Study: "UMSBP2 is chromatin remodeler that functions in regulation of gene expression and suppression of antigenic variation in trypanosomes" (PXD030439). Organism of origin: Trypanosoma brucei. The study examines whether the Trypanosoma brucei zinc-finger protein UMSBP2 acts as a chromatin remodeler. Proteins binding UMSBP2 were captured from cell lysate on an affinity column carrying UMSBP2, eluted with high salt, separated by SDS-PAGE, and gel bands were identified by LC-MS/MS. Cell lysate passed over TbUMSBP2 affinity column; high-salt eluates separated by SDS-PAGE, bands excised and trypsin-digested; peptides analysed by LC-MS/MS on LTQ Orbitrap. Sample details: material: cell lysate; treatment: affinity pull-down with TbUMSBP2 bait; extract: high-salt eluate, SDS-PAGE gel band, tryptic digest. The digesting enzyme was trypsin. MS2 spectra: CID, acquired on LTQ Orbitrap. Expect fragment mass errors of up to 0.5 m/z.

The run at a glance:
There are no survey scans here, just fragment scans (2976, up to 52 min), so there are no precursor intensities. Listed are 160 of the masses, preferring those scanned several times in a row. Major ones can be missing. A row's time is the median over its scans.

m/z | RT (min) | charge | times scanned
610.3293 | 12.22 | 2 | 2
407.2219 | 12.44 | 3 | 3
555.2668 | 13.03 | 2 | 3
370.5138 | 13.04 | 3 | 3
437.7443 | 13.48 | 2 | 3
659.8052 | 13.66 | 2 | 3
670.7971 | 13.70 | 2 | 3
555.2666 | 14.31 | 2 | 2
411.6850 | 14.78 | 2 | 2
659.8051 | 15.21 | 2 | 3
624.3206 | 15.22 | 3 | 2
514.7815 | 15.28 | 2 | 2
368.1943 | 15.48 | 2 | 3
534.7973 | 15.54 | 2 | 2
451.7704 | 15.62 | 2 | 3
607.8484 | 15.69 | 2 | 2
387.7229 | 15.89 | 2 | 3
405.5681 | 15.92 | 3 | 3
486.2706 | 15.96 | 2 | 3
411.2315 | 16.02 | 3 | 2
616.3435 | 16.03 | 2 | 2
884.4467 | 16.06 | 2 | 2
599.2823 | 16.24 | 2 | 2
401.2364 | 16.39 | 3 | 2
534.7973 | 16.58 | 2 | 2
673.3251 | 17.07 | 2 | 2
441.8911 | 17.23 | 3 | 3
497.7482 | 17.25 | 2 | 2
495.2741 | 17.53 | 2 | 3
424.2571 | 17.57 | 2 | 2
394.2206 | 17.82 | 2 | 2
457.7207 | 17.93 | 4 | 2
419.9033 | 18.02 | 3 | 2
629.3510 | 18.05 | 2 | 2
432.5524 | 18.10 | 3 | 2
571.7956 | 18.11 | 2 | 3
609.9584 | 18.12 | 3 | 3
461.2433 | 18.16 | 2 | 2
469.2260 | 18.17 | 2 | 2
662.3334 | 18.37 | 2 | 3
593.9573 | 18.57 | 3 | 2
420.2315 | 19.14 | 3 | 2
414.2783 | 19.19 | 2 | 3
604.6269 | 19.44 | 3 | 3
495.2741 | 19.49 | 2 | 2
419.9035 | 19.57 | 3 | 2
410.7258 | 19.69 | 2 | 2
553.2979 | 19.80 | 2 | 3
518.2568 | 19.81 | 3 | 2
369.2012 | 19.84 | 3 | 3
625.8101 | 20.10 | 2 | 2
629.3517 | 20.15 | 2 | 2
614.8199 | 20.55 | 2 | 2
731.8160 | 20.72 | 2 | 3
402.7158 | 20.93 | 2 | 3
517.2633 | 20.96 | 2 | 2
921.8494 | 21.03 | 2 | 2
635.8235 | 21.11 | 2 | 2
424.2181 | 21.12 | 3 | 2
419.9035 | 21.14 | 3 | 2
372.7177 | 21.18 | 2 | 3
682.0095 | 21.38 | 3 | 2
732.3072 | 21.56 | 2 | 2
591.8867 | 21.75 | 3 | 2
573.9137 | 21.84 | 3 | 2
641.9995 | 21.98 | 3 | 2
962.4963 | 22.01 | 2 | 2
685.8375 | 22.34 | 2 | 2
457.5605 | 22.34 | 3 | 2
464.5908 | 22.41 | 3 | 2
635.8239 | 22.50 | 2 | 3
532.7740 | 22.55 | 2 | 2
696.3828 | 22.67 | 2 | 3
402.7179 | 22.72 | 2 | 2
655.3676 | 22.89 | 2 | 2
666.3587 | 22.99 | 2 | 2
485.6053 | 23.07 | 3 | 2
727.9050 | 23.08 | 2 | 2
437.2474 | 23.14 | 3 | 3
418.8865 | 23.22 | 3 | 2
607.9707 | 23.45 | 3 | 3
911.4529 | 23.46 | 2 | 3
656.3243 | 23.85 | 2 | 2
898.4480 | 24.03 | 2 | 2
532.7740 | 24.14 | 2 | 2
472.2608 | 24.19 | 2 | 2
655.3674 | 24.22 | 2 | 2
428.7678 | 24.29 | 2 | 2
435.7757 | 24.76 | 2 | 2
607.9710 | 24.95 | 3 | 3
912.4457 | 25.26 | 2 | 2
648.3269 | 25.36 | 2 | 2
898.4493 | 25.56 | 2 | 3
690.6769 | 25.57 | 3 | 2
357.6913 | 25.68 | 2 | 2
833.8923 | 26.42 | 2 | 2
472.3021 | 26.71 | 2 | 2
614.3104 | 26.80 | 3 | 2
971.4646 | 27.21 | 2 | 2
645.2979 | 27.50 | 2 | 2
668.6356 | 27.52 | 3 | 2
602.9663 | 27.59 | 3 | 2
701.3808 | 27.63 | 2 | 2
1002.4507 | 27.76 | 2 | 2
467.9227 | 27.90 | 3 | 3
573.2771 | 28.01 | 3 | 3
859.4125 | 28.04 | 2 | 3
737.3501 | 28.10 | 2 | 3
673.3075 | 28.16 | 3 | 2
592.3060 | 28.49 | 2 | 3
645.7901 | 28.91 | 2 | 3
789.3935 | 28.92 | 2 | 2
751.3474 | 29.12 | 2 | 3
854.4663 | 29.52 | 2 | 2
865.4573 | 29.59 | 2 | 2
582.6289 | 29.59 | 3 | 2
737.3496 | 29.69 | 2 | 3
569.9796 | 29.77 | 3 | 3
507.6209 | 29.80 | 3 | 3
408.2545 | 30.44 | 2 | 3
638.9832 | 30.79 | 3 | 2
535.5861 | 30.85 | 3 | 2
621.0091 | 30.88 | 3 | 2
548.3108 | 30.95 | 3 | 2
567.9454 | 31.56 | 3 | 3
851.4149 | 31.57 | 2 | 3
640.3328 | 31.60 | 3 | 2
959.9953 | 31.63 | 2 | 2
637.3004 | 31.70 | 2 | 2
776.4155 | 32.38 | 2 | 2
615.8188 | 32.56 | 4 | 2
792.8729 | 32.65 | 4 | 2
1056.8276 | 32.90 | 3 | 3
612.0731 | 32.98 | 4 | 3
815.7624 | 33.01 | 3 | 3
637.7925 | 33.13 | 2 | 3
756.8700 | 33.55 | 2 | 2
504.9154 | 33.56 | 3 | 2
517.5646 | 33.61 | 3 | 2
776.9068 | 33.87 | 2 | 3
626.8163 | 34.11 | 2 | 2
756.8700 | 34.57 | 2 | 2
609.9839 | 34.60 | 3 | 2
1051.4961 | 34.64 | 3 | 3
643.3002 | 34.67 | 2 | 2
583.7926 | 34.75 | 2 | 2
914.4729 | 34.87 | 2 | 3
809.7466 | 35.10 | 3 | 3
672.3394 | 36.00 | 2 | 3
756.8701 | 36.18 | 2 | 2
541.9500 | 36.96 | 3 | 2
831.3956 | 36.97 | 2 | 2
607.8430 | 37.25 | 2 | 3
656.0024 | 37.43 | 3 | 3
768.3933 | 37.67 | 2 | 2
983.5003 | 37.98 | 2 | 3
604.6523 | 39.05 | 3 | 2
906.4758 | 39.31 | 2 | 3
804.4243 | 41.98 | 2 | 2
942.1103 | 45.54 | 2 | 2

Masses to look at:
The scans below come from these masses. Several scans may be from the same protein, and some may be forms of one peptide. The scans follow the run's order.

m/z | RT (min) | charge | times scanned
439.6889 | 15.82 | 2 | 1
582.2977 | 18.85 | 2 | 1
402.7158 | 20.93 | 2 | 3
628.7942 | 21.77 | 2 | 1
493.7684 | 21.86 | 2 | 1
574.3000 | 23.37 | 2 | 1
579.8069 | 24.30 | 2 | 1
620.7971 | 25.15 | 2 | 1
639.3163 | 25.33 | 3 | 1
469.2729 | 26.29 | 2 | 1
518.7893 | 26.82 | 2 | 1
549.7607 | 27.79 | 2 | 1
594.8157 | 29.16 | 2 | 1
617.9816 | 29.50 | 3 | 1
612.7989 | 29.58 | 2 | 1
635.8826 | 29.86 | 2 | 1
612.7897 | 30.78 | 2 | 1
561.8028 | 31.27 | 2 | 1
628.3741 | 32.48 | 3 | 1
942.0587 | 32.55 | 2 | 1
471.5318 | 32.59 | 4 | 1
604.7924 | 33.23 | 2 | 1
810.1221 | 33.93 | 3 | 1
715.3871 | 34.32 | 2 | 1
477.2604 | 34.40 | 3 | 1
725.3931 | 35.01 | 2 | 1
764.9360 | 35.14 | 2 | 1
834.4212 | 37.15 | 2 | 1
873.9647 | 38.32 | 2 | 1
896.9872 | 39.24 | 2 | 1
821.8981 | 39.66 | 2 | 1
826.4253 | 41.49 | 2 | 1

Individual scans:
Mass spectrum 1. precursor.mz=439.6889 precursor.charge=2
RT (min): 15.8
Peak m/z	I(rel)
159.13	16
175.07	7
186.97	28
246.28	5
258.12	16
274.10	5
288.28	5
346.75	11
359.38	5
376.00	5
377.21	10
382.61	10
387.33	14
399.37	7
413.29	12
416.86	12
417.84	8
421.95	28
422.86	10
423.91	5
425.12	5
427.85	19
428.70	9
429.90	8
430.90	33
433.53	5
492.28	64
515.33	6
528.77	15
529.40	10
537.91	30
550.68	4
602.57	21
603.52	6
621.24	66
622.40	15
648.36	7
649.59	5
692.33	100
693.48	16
Fragment ions:
y1 +R: 175.07
y2 +A: 246.28
y3 +M: 377.21
y4 +D: 492.28
y5 +E: 621.24
y6 +A: 692.33
y6++: 346.75
b2 +DA: 186.97
b3 +A: 258.12
a2: 159.13
precursor-H2O++: 430.90
y5 iso1: 622.40
y6 iso1: 693.48
Proposed sequence: DAAEDMAR (99%)
From: RNA helicase (Tb05.45E22.770, Q57Z07)

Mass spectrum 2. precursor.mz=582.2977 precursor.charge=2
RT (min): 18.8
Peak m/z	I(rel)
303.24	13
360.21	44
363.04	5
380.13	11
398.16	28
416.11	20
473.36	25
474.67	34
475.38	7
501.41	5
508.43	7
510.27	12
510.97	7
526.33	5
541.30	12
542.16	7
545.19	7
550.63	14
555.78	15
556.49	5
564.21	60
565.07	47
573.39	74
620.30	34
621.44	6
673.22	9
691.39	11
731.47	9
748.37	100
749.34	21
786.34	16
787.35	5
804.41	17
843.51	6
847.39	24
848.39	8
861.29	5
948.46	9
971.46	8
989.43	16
Fragment ions:
y2 +QR: 303.24
y3 +G: 360.21
y4 +L: 473.36
y5 +M[Oxidation]: 620.30
y6 +Q: 748.37
y7 +V: 847.39
y8 +T: 948.46
y8++: 474.67
y9++ +A: 510.27
b5: 416.11
b7 +QM[Oxidation]: 691.39
b8 +L: 804.41
b9 +G: 861.29
b10 +Q: 989.43
y9-H2O++: 501.41
b5-H2O: 398.16
b6-H2O: 526.33
b7-H2O: 673.22
b8-H2O: 786.34
b9-H2O: 843.51
b10-H2O: 971.46
precursor-H2O++: 573.39
y5 iso1: 621.44
y6 iso1: 749.34
y7 iso1: 848.39
Proposed sequence: GSATVQM[Oxidation]LGQR (99%)
From: RNA helicase (Tb05.45E22.770, Q57Z07)

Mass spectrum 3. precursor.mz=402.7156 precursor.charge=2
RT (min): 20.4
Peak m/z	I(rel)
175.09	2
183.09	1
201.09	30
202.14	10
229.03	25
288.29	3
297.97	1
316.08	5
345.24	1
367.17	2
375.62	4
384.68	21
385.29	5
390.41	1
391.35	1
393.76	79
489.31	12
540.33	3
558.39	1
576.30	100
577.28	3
Fragment ions:
y1 +R: 175.09
y4 +SNL: 489.31
y5 +S: 576.30
b2 +DL: 229.03
b3 +S: 316.08
a2: 201.09
precursor-H2O++: 393.76
y5 iso1: 577.28
Proposed sequence: DLSSNLR (85%)

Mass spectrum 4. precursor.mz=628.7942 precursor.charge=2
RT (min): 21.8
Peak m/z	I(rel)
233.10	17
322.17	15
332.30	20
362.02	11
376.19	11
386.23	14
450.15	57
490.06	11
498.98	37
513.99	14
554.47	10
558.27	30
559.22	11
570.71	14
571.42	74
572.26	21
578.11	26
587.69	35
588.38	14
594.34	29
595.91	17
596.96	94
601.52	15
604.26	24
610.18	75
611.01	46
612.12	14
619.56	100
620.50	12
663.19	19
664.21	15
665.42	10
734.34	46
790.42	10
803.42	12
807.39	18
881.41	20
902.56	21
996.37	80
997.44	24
Fragment ions:
y2 +M[Oxidation]R: 322.17
y4 +GA: 450.15
y5 +Q: 578.11
y7 +VG: 734.34
y8 +M[Oxidation]: 881.41
y9 +D: 996.37
y9++: 498.98
b3 +FID: 376.19
b7: 807.39
b5-H2O: 604.26
b7-NH3: 790.42
a2: 233.10
precursor-H2O++: 619.56
y9 iso1: 997.44
Proposed sequence: FIDM[Oxidation]VGQGAM[Oxidation]R (99%)
From: RNA helicase (Tb05.45E22.770, Q57Z07)

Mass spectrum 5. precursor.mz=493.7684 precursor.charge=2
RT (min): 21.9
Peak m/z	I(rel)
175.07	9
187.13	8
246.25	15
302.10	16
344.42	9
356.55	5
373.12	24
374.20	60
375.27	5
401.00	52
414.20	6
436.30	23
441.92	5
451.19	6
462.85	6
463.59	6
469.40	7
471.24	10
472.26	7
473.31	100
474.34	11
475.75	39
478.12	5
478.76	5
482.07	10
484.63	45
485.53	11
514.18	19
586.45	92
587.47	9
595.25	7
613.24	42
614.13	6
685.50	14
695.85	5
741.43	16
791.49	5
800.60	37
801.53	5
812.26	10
Fragment ions:
y1 +R: 175.07
y2 +A: 246.25
y3 +Q: 374.20
y4 +V: 473.31
y5 +L: 586.45
y6 +V: 685.50
y7 +D: 800.60
b2 +GE: 187.13
b3 +D: 302.10
b5 +VL: 514.18
b6 +V: 613.24
b7 +Q: 741.43
b8 +A: 812.26
b6-H2O: 595.25
a4: 373.12
y7++ or b4: 401.00
precursor-H2O++: 484.63
y3 iso1: 375.27
y4 iso1: 474.34
y5 iso1: 587.47
b6 iso1: 614.13
y7 iso1: 801.53
Proposed sequence: GEDVLVQAR (99%)
From: RNA helicase (Tb05.45E22.770, Q57Z07)

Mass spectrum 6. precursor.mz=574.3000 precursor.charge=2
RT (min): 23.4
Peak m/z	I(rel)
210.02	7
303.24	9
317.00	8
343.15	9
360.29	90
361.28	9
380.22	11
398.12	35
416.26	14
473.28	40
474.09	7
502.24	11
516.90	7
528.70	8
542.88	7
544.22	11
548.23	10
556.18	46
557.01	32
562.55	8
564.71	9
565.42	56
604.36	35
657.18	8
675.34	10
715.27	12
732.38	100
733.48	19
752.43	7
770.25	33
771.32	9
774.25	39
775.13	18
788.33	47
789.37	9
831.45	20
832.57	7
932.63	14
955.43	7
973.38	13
Compared with scan 2, this peptide measures about 16.00 Da lighter. Shared peaks include that scan's b5, y2, y3 and y4. Shifted by that mass: that scan's b7 to 675.34, b8 to 788.33, b10 to 973.38, y5 to 604.36, y6 to 732.38.
Fragment ions:
y2 +QR: 303.24
y3 +G: 360.29
y4 +L: 473.28
y5 +M: 604.36
y6 +Q: 732.38
y7 +V: 831.45
y8 +T: 932.63
y9++ +A: 502.24
b5: 416.26
b6 +Q: 544.22
b7 +M: 675.34
b8 +L: 788.33
b10 +GQ: 973.38
y3-NH3: 343.15
b5-H2O: 398.12
b10-H2O: 955.43
precursor-H2O++: 565.42
y3 iso1: 361.28
y4 iso1: 474.09
y6 iso1: 733.48
b8 iso1: 789.37
y7 iso1: 832.57
Proposed sequence: GSATVQMLGQR (99%)
From: RNA helicase (Tb05.45E22.770, Q57Z07)

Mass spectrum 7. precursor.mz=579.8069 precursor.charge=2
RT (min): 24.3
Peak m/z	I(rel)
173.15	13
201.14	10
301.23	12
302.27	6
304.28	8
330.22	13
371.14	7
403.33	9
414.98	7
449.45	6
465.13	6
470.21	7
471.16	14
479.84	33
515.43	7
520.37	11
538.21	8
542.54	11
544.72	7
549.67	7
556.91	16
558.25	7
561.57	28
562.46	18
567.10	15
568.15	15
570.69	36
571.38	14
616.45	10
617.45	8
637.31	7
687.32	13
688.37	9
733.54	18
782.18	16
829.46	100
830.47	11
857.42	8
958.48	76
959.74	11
Fragment ions:
y2 +ER: 304.28
y3 +V: 403.33
y7: 829.46
y8 +E: 958.48
y8++: 479.84
b2 +TV: 201.14
b3 +E: 330.22
y9-H2O++: 520.37
a2: 173.15
precursor-H2O++: 570.69
y7 iso1: 830.47
Proposed sequence: TVEPDTLVER (95%)
From: U-box domain-containing protein (Tb03.25B21.20, Q57XK6)

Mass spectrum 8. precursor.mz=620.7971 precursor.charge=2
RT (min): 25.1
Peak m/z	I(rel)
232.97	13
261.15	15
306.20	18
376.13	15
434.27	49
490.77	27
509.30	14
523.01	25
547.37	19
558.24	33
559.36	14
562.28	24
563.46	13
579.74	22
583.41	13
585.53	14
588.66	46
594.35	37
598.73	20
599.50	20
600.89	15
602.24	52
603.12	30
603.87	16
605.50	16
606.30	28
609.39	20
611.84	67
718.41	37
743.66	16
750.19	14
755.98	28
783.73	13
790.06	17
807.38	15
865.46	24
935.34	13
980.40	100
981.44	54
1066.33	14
Compared with scan 4, the neutral mass is about 15.99 Da lighter. Shared peaks include scan 4's b3 and b7. Shifted by that mass: scan 4's y2 to 306.20, y4 to 434.27, y5 to 562.28, y7 to 718.41, y8 to 865.46.
Fragment ions:
y2 +MR: 306.20
y4 +GA: 434.27
y5 +Q: 562.28
y7 +VG: 718.41
y8 +M[Oxidation]: 865.46
y9 +D: 980.40
y9++: 490.77
y10++ +I: 547.37
b2 +FI: 261.15
b3 +D: 376.13
b7: 807.38
b9 +GA: 935.34
precursor-H2O++: 611.84
y9 iso1: 981.44
Proposed sequence: FIDM[Oxidation]VGQGAMR (99%)
From: RNA helicase (Tb05.45E22.770, Q57Z07)

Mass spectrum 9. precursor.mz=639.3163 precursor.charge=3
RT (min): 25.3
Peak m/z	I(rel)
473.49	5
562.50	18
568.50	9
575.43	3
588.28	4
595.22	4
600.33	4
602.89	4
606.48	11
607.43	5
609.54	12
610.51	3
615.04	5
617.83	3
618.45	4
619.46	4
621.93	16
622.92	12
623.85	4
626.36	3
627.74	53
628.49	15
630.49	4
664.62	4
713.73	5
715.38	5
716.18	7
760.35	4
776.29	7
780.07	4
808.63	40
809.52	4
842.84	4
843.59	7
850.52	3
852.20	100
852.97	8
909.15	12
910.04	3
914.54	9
Fragment ions:
y5: 588.28
y7 +FD: 850.52
y13++: 715.38
y14++ +E: 780.07
y15++ +G: 808.63
y16++ +S: 852.20
y16+++: 568.50
y17++ +N: 909.15
y17+++: 606.48
y16-H2O+++: 562.50
Proposed sequence: VNSGENAGHTVFDDIGRK (99%)
From: Adenylosuccinate synthetase (Tb11.02.1120, Q386E7)

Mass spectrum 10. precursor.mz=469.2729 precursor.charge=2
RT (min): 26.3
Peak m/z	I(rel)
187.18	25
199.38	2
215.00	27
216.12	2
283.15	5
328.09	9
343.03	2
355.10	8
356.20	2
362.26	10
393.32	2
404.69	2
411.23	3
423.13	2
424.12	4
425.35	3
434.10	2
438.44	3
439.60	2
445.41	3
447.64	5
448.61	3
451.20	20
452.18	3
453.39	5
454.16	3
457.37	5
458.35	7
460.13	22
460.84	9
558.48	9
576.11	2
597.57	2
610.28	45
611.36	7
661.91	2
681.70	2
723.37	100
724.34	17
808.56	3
Fragment ions:
y3 +NTK: 362.26
y5 +FT: 610.28
y6 +I: 723.37
b2 +TL: 215.00
b3 +I: 328.09
b5 +FT: 576.11
b4-H2O: 457.37
b5-H2O: 558.48
a2: 187.18
precursor-H2O++: 460.13
y5 iso1: 611.36
y6 iso1: 724.34
Proposed sequence: TLIFTNTK (90%)
From: RNA helicase (Tb05.45E22.770, Q57Z07)

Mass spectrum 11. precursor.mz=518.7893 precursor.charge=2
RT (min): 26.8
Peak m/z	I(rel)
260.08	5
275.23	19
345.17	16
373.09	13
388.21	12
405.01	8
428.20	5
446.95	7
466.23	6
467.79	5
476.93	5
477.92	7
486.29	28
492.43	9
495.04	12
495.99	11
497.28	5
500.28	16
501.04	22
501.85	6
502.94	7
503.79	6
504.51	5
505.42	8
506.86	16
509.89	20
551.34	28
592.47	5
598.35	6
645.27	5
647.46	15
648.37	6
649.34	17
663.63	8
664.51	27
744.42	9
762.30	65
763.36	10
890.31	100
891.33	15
Fragment ions:
y2 +KQ: 275.23
y3 +L: 388.21
y4 +Y: 551.34
y5 +I: 664.51
y7++ +DI: 446.95
b3 +GSD: 260.08
b4 +I: 373.09
b5 +I: 486.29
b6 +Y: 649.34
b7 +L: 762.30
b8 +K: 890.31
y5-NH3: 647.46
b7-H2O: 744.42
a4: 345.17
precursor-H2O++: 509.89
y5-NH3 iso1: 648.37
b7 iso1: 763.36
b8 iso1: 891.33
Proposed sequence: GSDIIYLKQ (99%)
From: Adenylosuccinate synthetase (Tb11.02.1120, Q386E7)

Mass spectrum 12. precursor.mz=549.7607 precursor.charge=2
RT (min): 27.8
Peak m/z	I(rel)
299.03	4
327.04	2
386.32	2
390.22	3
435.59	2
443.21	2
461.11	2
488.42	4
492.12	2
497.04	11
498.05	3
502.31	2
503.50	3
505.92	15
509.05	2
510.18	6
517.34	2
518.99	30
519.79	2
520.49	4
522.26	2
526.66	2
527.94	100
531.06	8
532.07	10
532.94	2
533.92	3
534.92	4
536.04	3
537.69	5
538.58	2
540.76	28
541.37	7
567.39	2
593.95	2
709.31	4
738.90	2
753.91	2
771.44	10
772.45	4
Fragment ions: no ion series assigned
Proposed sequence: not identified

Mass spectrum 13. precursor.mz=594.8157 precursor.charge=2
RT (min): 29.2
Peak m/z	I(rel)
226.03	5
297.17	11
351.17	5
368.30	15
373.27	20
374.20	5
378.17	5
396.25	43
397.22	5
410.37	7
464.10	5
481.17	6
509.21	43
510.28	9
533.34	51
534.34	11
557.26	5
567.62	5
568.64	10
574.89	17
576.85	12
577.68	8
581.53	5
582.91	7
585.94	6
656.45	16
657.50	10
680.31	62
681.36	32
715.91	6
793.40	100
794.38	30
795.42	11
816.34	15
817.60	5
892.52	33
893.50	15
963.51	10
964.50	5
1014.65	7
Fragment ions:
y3 +PTR: 373.27
y4 +C[Carbamidomethyl]: 533.34
y5 +F: 680.31
y6 +I: 793.40
y7 +V: 892.52
y8 +A: 963.51
b3 +GPA: 226.03
b4 +A: 297.17
b5 +V: 396.25
b6 +I: 509.21
b7 +F: 656.45
b8 +C[Carbamidomethyl]: 816.34
b10 +PT: 1014.65
b5-H2O: 378.17
precursor-H2O++: 585.94
y3 iso1: 374.20
b6 iso1: 510.28
y4 iso1: 534.34
y5 iso1: 681.36
y6 iso1: 794.38
y7 iso1: 893.50
y8 iso1: 964.50
Proposed sequence: GPAAVIFC[Carbamidomethyl]PTR (99%)
From: RNA helicase (Tb05.45E22.770, Q57Z07)

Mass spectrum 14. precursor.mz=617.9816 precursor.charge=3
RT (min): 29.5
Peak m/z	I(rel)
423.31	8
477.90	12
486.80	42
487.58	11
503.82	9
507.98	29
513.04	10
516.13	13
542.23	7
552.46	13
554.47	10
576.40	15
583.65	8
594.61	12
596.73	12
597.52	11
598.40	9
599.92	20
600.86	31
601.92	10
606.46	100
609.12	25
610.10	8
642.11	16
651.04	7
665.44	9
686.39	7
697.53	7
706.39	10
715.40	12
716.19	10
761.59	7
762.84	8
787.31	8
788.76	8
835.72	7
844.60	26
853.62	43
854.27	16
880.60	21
Fragment ions:
y3 +LYK: 423.31
y4 +E: 552.46
y5 +L: 665.44
y7 +SQ: 880.60
b4: 516.13
b6 +LG: 686.39
b7 +T: 787.31
b9++ +NA: 486.80
b11++ +SQ: 594.61
b12++ +L: 651.04
b13++ +E: 715.40
b15++ +LY: 853.62
b12-H2O++: 642.11
b15-H2O++: 844.60
Proposed sequence: HNYTLGTNASQLELYK (99%)
From: Adenylosuccinate synthetase (Tb11.02.1120, Q386E7)

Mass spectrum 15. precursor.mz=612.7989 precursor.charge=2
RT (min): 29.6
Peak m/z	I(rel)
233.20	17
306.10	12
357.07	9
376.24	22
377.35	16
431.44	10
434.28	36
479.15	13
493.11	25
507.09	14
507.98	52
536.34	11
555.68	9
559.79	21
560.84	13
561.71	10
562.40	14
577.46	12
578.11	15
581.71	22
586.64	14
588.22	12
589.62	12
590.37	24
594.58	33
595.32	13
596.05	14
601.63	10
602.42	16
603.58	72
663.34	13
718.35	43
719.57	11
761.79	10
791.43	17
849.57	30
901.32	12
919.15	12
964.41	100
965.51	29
Compared with scan 8, the neutral mass is about 16.00 Da lighter. The peaks in common include scan 8's b3, y2, y4, y5 and y7. Shifted by that mass: that scan's b7 to 791.43, y8 to 849.57, y9 to 964.41.
Fragment ions:
y2 +MR: 306.10
y4 +GA: 434.28
y5 +Q: 562.40
y7 +VG: 718.35
y8 +M: 849.57
y9 +D: 964.41
b3 +FID: 376.24
b4 +M: 507.09
b6 +VG: 663.34
b7 +Q: 791.43
b5-H2O: 588.22
a2: 233.20
a4: 479.15
precursor-H2O++: 603.58
y9 iso1: 965.51
Proposed sequence: FIDMVGQGAMR (99%)
From: RNA helicase (Tb05.45E22.770, Q57Z07)

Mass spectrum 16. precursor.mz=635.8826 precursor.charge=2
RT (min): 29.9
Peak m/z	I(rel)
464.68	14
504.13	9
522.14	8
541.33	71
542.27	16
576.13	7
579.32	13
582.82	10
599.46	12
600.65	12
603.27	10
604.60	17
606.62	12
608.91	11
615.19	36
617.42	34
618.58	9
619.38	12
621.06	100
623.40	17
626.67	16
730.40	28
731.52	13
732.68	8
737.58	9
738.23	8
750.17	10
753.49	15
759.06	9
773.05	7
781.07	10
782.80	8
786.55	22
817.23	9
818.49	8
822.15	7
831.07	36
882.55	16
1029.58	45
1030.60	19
Fragment ions:
y5: 541.33
y7 +VL: 753.49
y8 +E: 882.55
y9 +F: 1029.58
y10++ +K: 579.32
b5: 617.42
b6 +L: 730.40
b5-H2O: 599.46
y5 iso1: 542.27
b5 iso1: 618.58
b6 iso1: 731.52
y9 iso1: 1030.60
Proposed sequence: IKFEVLPAPTR (99%)
From: RNA helicase (Tb05.45E22.770, Q57Z07)

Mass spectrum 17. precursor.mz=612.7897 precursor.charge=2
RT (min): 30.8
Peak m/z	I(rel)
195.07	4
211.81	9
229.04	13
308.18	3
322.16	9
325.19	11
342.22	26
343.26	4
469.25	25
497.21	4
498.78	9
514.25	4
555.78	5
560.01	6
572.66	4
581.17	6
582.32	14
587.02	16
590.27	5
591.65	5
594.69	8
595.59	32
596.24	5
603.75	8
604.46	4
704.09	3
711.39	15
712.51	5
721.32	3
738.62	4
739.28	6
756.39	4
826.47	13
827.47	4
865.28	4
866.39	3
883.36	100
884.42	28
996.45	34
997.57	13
Fragment ions:
y2 +M[Oxidation]R: 322.16
y3 +F: 469.25
y4 +L: 582.32
y5 +E: 711.39
y6 +D: 826.47
y7 +G: 883.36
y8 +L: 996.45
y8++: 498.78
y9++ +N: 555.78
b2 +NN: 229.04
b3 +L: 342.22
b5 +GD: 514.25
b7 +EL: 756.39
b3-NH3: 325.19
b5-NH3: 497.21
b7-NH3: 739.28
precursor-H2O++: 603.75
y5 iso1: 712.51
y6 iso1: 827.47
y7 iso1: 884.42
y8 iso1: 997.57
Proposed sequence: NNLGDELFM[Oxidation]R (99%)
From: RNA helicase (Tb05.45E22.770, Q57Z07)

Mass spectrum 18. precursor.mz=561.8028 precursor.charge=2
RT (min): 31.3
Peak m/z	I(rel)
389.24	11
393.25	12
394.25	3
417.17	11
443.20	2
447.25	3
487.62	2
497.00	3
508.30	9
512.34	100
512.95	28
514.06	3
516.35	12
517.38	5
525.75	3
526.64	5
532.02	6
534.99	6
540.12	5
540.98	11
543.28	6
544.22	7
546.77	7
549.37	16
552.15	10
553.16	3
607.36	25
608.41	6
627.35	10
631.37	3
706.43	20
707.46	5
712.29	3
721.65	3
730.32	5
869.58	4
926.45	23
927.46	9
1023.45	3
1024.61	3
Fragment ions:
y3 +FAR: 393.25
y4 +D: 508.30
y5 +V: 607.36
y6 +V: 706.43
y7 +Y: 869.58
y8 +G: 926.45
y9++ +P: 512.34
b4: 417.17
b5 +V: 516.35
b7 +VD: 730.32
a4: 389.24
y3 iso1: 394.25
b5 iso1: 517.38
y5 iso1: 608.41
y6 iso1: 707.46
y8 iso1: 927.46
Proposed sequence: VPGYVVDFAR (99%)
From: Adenylosuccinate synthetase (Tb11.02.1120, Q386E7)

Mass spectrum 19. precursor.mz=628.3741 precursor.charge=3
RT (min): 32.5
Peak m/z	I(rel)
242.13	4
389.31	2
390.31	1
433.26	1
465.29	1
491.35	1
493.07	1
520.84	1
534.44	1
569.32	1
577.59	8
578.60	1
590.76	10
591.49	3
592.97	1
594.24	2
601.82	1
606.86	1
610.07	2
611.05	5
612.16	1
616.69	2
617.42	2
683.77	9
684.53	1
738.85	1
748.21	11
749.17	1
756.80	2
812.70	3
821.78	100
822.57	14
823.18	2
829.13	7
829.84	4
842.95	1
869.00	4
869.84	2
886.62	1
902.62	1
Fragment ions:
y10++: 577.59
y12++ +VL: 683.77
y13++ +E: 748.21
y14++ +F: 821.78
y15+++ +K: 590.76
b3 +IKF: 389.31
b15++: 869.00
Proposed sequence: IKFEVLPAPTREEILK (99%)
From: RNA helicase (Tb05.45E22.770, Q57Z07)

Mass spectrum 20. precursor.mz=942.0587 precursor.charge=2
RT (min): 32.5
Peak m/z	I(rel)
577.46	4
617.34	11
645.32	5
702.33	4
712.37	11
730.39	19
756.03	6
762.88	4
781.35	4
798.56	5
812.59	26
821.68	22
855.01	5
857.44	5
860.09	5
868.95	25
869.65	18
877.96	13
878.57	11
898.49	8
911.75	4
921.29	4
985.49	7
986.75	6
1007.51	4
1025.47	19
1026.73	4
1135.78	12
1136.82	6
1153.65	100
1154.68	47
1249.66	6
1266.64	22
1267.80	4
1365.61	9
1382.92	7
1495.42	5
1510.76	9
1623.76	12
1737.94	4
Same neutral mass as scan 19, in a different charge state and at about the same time. Recurring here: scan 19's b15++, y10++ and y14++.
Fragment ions:
y8: 985.49
y10 +PA: 1153.65
y10++: 577.46
y11 +L: 1266.64
y12 +V: 1365.61
y14++ +FE: 821.68
b5: 617.34
b6 +L: 730.39
b8 +PA: 898.49
b13: 1510.76
b13++: 756.03
b14 +I: 1623.76
b15++ +L: 868.95
y11-NH3: 1249.66
b6-H2O: 712.37
a6: 702.33
b14++ or y14-H2O++: 812.59
y10 iso1: 1154.68
y11 iso1: 1267.80
Proposed sequence: IKFEVLPAPTREEILK (98%)
From: RNA helicase (Tb05.45E22.770, Q57Z07)

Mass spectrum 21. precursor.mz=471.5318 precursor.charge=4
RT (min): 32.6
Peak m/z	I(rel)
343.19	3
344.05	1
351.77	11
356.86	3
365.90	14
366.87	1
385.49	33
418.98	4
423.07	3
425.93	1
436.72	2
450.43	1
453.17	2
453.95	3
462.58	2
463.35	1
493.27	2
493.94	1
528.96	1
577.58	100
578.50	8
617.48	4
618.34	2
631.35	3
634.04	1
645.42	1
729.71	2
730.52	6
The same neutral mass as scan 20, at another charge and at about the same time. The peaks in common include scan 20's b5, b6 and y10++.
Fragment ions:
y5: 631.35
y10++: 577.58
y10+++: 385.49
y11+++ +L: 423.07
b5: 617.48
b6 +L: 730.52
b6++: 365.90
b5 iso1: 618.34
Proposed sequence: IKFEVLPAPTREEILK (90%)
From: RNA helicase (Tb05.45E22.770, Q57Z07)

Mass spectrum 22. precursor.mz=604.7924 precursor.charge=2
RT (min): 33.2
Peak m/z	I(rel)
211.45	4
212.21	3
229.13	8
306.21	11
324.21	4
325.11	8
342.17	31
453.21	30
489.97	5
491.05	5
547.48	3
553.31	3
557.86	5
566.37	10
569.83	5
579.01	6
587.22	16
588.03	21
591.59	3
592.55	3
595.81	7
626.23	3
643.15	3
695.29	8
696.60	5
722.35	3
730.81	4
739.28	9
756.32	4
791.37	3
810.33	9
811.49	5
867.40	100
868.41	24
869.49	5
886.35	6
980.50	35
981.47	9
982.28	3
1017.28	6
Relative to scan 17, the neutral mass is about 15.99 Da lighter. Shared peaks include scan 17's b2, b3 and b7. Shifted by that mass: that scan's y2 to 306.21, y3 to 453.21, y4 to 566.37, y5 to 695.29, y6 to 810.33.
Fragment ions:
y2 +MR: 306.21
y3 +F: 453.21
y4 +L: 566.37
y5 +E: 695.29
y6 +D: 810.33
y7 +G: 867.40
y8 +L: 980.50
b2 +NN: 229.13
b3 +L: 342.17
b6 +GDE: 643.15
b7 +L: 756.32
b3-H2O: 324.21
b3-NH3: 325.11
b6-NH3: 626.23
b7-NH3: 739.28
b8-NH3: 886.35
precursor-H2O++: 595.81
y6 iso1: 811.49
y7 iso1: 868.41
y8 iso1: 981.47
Proposed sequence: NNLGDELFMR (99%)
From: RNA helicase (Tb05.45E22.770, Q57Z07)

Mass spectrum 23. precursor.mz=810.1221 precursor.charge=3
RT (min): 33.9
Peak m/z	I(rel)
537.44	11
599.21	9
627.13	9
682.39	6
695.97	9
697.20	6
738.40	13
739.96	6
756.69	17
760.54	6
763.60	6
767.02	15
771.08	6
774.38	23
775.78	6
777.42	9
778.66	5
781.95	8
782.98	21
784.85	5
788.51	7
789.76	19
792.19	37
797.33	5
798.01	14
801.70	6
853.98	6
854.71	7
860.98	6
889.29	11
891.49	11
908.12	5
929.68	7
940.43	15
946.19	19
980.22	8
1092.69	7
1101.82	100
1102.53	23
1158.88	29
Fragment ions: no ion series assigned
Proposed sequence: unknown

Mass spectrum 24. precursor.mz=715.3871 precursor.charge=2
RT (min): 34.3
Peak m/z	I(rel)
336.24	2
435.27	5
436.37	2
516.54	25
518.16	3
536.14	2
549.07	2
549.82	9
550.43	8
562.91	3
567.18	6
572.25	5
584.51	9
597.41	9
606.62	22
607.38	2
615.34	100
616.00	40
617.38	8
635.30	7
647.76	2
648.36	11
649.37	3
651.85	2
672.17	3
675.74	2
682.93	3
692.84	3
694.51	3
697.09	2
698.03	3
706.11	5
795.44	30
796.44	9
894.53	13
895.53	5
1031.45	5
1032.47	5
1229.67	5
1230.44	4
Fragment ions:
y5: 648.36
y6 +F: 795.44
y7 +V: 894.53
y8 +H: 1031.45
y8++: 516.54
y10 +PT: 1229.67
y10++: 615.34
b6: 635.30
y10-H2O++: 606.62
b5-H2O: 518.16
b6-H2O: 617.38
y5 iso1: 649.37
y6 iso1: 796.44
y7 iso1: 895.53
Proposed sequence: SLPTHVFC[Carbamidomethyl]SILR (99%)
From: RNA helicase (Tb05.45E22.770, Q57Z07)

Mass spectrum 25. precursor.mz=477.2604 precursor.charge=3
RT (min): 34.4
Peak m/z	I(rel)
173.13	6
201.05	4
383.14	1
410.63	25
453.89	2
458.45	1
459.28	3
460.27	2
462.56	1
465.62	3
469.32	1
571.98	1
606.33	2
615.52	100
Fragment ions:
y10++: 615.52
y10+++: 410.63
b2 +SL: 201.05
a2: 173.13
Proposed sequence: SLPTHVFC[Carbamidomethyl]SILR (60%)
From: RNA helicase (Tb05.45E22.770, Q57Z07), if the peptide is right

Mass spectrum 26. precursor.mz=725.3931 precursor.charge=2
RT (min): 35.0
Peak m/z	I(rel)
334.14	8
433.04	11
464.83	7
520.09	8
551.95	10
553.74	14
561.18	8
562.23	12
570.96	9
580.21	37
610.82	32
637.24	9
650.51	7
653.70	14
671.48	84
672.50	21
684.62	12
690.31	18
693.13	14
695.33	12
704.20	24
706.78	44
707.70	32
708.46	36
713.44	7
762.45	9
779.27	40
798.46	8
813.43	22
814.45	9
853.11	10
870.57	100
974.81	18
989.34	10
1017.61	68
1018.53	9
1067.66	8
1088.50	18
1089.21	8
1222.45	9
Fragment ions:
y6: 671.48
y8 +AA: 813.43
y9 +G: 870.57
y10 +F: 1017.61
b3 +FAD: 334.14
b4 +V: 433.04
b5 +F: 580.21
b6 +G: 637.24
b7 +A: 708.46
b8 +A: 779.27
b10 +PL: 989.34
b11 +V: 1088.50
b5-H2O: 562.23
b7-H2O: 690.31
y6 iso1: 672.50
y8 iso1: 814.45
y10 iso1: 1018.53
Proposed sequence: FADVFGAAPLVQSK (99%)
From: aspartate--tRNA ligase (Tb06.28P18.1030, Q585M3)

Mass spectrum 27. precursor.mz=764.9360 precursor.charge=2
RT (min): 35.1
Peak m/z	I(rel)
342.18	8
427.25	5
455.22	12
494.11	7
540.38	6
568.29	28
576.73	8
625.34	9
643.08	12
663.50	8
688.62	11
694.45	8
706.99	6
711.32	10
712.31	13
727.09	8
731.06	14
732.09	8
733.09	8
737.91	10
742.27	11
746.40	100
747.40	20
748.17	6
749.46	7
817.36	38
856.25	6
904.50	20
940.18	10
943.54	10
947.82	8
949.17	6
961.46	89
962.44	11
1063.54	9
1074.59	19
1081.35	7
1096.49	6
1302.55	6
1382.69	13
Fragment ions:
y7: 746.40
y8 +A: 817.36
y9 +S: 904.50
y10 +G: 961.46
y11 +L: 1074.59
y13 +DL: 1302.55
b3 +LLD: 342.18
b4 +L: 455.22
b5 +L: 568.29
b6 +G: 625.34
b7 +S: 712.31
b14: 1382.69
y10-H2O: 943.54
b7-H2O: 694.45
b11-H2O: 1063.54
a4: 427.25
a5: 540.38
y7 iso1: 747.40
y10 iso1: 962.44
Proposed sequence: LLDLLGSAPNSSTLK (99%)
From: Adenylosuccinate synthetase (Tb11.02.1120, Q386E7)

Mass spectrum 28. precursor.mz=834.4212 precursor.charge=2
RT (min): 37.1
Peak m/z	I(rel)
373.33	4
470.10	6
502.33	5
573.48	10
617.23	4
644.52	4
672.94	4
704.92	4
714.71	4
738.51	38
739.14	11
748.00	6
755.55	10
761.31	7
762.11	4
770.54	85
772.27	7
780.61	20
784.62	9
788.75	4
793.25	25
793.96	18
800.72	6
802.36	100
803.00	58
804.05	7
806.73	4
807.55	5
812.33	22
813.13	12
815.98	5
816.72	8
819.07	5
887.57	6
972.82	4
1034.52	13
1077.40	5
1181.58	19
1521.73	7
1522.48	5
Fragment ions:
y3 +LLK: 373.33
y4 +E: 502.33
y5 +A: 573.48
y6 +A: 644.52
y8 +DQ: 887.57
y9 +M[Oxidation]: 1034.52
y10 +F: 1181.58
y12++ +NL: 704.92
y13++ +T: 755.55
b14: 1521.73
b5-NH3: 470.10
b6-NH3: 617.23
b10-H2O: 1077.40
Proposed sequence: SATNLFM[Oxidation]DQAAELLK (90%)
From: RNA helicase (Tb05.45E22.770, Q57Z07)

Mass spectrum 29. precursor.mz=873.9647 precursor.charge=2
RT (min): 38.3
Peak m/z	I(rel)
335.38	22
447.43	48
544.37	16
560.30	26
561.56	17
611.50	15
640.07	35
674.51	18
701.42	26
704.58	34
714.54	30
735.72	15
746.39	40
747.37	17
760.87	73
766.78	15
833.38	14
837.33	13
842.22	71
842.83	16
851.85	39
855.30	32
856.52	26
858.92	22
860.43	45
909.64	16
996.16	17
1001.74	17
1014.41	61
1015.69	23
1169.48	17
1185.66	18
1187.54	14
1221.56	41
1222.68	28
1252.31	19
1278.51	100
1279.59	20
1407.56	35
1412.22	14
Fragment ions:
y4: 447.43
y5 +L: 560.30
y6 +W: 746.39
y7 +Y: 909.64
y10 +PQS: 1221.56
y10++: 611.50
y11 +G: 1278.51
y11++: 640.07
y12 +E: 1407.56
y12++: 704.58
y13++ +L: 760.87
b9: 1001.74
b10 +W: 1187.54
b10-H2O: 1169.48
y6 iso1: 747.37
y10 iso1: 1222.68
y11 iso1: 1279.59
Proposed sequence: LLLEGPQSYWLSNAR (99%)
From: Adenylosuccinate synthetase (Tb11.02.1120, Q386E7)

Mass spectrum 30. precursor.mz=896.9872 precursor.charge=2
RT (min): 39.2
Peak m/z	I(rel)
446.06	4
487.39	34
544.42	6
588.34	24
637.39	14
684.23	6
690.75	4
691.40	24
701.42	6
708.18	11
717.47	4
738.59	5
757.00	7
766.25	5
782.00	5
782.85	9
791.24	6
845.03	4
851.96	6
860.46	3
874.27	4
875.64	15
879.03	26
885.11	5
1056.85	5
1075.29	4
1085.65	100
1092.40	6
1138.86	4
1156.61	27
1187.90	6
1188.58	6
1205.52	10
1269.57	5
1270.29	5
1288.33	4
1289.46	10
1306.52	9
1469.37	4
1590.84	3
Fragment ions:
y4: 487.39
y5 +T: 588.34
y6 +L: 701.42
y10: 1085.65
y11 +A: 1156.61
y12 +L: 1269.57
y14++ +FN: 766.25
b5: 637.39
b6 +A: 708.18
b10: 1092.40
b11 +L: 1205.52
b12 +T: 1306.52
y14-H2O++: 757.00
b6-NH3: 691.40
b8-H2O: 874.27
b11-NH3: 1188.58
b12-NH3: 1289.46
a15: 1590.84
Proposed sequence: YVFNLAPSSLLTPNTR (90%)
From: Adenylosuccinate synthetase (Tb11.02.1120, Q386E7)

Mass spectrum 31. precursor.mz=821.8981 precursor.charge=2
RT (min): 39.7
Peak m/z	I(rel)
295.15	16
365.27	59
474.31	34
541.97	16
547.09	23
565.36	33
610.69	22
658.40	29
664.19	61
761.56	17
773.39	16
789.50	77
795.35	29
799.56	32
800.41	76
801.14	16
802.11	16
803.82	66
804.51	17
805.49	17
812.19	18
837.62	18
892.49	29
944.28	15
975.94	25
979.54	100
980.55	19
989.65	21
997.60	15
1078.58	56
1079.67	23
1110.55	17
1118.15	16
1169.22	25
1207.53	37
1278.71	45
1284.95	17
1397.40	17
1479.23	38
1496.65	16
Fragment ions:
y4: 474.31
y6 +LA: 658.40
y7 +M[Oxidation]: 805.49
y8 +S: 892.49
y9 +S: 979.54
y10 +V: 1078.58
y11 +E: 1207.53
y12 +A: 1278.71
b3 +C[Carbamidomethyl]GF: 365.27
b5 +AE: 565.36
b6 +V: 664.19
b14: 1496.65
b5-H2O: 547.09
y9 iso1: 980.55
y10 iso1: 1079.67
Proposed sequence: C[Carbamidomethyl]GFAEVSSM[Oxidation]LADLVK (99%)
From: RNA helicase (Tb05.45E22.770, Q57Z07)

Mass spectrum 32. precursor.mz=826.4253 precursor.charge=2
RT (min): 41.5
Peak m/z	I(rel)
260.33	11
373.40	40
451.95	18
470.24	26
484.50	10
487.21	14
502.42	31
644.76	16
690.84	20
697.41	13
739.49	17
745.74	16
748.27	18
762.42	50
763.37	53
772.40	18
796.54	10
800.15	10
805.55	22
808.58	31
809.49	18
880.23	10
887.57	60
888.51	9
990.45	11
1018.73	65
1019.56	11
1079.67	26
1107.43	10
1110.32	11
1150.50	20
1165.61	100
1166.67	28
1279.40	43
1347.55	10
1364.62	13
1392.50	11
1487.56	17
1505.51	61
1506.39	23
Compared with scan 28, the neutral mass is about 15.99 Da lighter. The peaks in common include scan 28's y3, y4, y6 and y8. Moved by the same mass: that scan's y9 to 1018.73, y10 to 1165.61.
Fragment ions:
y3 +LLK: 373.40
y4 +E: 502.42
y6 +AA: 644.76
y7 +Q: 772.40
y8 +D: 887.57
y9 +M: 1018.73
y10 +F: 1165.61
b5: 487.21
b8 +FMD: 880.23
b10 +QA: 1079.67
b11 +A: 1150.50
b12 +E: 1279.40
y4-H2O: 484.50
b5-NH3: 470.24
b7-NH3: 748.27
b9-H2O: 990.45
y2 or b3: 260.33
b13 or y12: 1392.50
y8 iso1: 888.51
y9 iso1: 1019.56
y10 iso1: 1166.67
Proposed sequence: SATNLFMDQAAELLK (99%)
From: RNA helicase (Tb05.45E22.770, Q57Z07)

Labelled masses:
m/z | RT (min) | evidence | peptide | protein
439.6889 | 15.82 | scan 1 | DAAEDMAR | Tb05.45E22.770
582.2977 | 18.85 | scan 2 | GSATVQM[Oxidation]LGQR | Tb05.45E22.770
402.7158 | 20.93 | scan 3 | DLSSNLR | -
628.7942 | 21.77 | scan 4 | FIDM[Oxidation]VGQGAM[Oxidation]R | Tb05.45E22.770
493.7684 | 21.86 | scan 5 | GEDVLVQAR | Tb05.45E22.770
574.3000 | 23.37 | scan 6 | GSATVQMLGQR | Tb05.45E22.770
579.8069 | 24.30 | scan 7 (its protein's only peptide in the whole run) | TVEPDTLVER | Tb03.25B21.20 (rests on one peptide)
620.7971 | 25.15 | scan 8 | FIDM[Oxidation]VGQGAMR | Tb05.45E22.770
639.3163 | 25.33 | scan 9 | VNSGENAGHTVFDDIGRK | Tb11.02.1120
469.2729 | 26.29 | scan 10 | TLIFTNTK | Tb05.45E22.770
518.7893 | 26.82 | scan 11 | GSDIIYLKQ | Tb11.02.1120
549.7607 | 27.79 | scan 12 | unassigned | -
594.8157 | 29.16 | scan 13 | GPAAVIFC[Carbamidomethyl]PTR | Tb05.45E22.770
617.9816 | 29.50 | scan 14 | HNYTLGTNASQLELYK | Tb11.02.1120
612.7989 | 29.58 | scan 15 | FIDMVGQGAMR | Tb05.45E22.770
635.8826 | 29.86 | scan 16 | IKFEVLPAPTR | Tb05.45E22.770
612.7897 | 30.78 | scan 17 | NNLGDELFM[Oxidation]R | Tb05.45E22.770
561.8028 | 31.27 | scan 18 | VPGYVVDFAR | Tb11.02.1120
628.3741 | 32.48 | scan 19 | IKFEVLPAPTREEILK | Tb05.45E22.770
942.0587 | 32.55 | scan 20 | IKFEVLPAPTREEILK | Tb05.45E22.770
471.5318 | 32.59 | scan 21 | IKFEVLPAPTREEILK | Tb05.45E22.770
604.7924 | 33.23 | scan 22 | NNLGDELFMR | Tb05.45E22.770
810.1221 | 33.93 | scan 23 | unassigned | -
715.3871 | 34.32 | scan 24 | SLPTHVFC[Carbamidomethyl]SILR | Tb05.45E22.770
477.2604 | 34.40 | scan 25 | SLPTHVFC[Carbamidomethyl]SILR (uncertain) | Tb05.45E22.770, if the peptide is right
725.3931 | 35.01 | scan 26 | FADVFGAAPLVQSK | aspartate--tRNA ligase (Q585M3)
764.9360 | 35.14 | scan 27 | LLDLLGSAPNSSTLK | Tb11.02.1120
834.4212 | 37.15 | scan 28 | SATNLFM[Oxidation]DQAAELLK | Tb05.45E22.770
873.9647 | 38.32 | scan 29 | LLLEGPQSYWLSNAR | Tb11.02.1120
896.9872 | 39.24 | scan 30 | YVFNLAPSSLLTPNTR | Tb11.02.1120
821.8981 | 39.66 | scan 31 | C[Carbamidomethyl]GFAEVSSM[Oxidation]LADLVK | Tb05.45E22.770
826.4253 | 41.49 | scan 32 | SATNLFMDQAAELLK | Tb05.45E22.770

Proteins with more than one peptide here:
- Scans 1, 2, 4, 5, 6, 8, 10, 13, 15, 16, 17, 19, 20, 21, 22, 24, 28, 31 and 32: 12 peptides of RNA helicase (Tb05.45E22.770, Q57Z07). These scans cover residues 82-90, 119-129, 257-267, 279-293, 302-309, 418-433, 438-445, 449-463 and 496-528 of its 632 residues. Scan 25 may belong here too.
- Scans 9, 11, 14, 18, 27, 29 and 30: 7 peptides of Adenylosuccinate synthetase (Tb11.02.1120, Q386E7). These scans cover residues 12-27, 97-130, 177-191, 258-267, 309-323 and 594-602 of its 602 residues.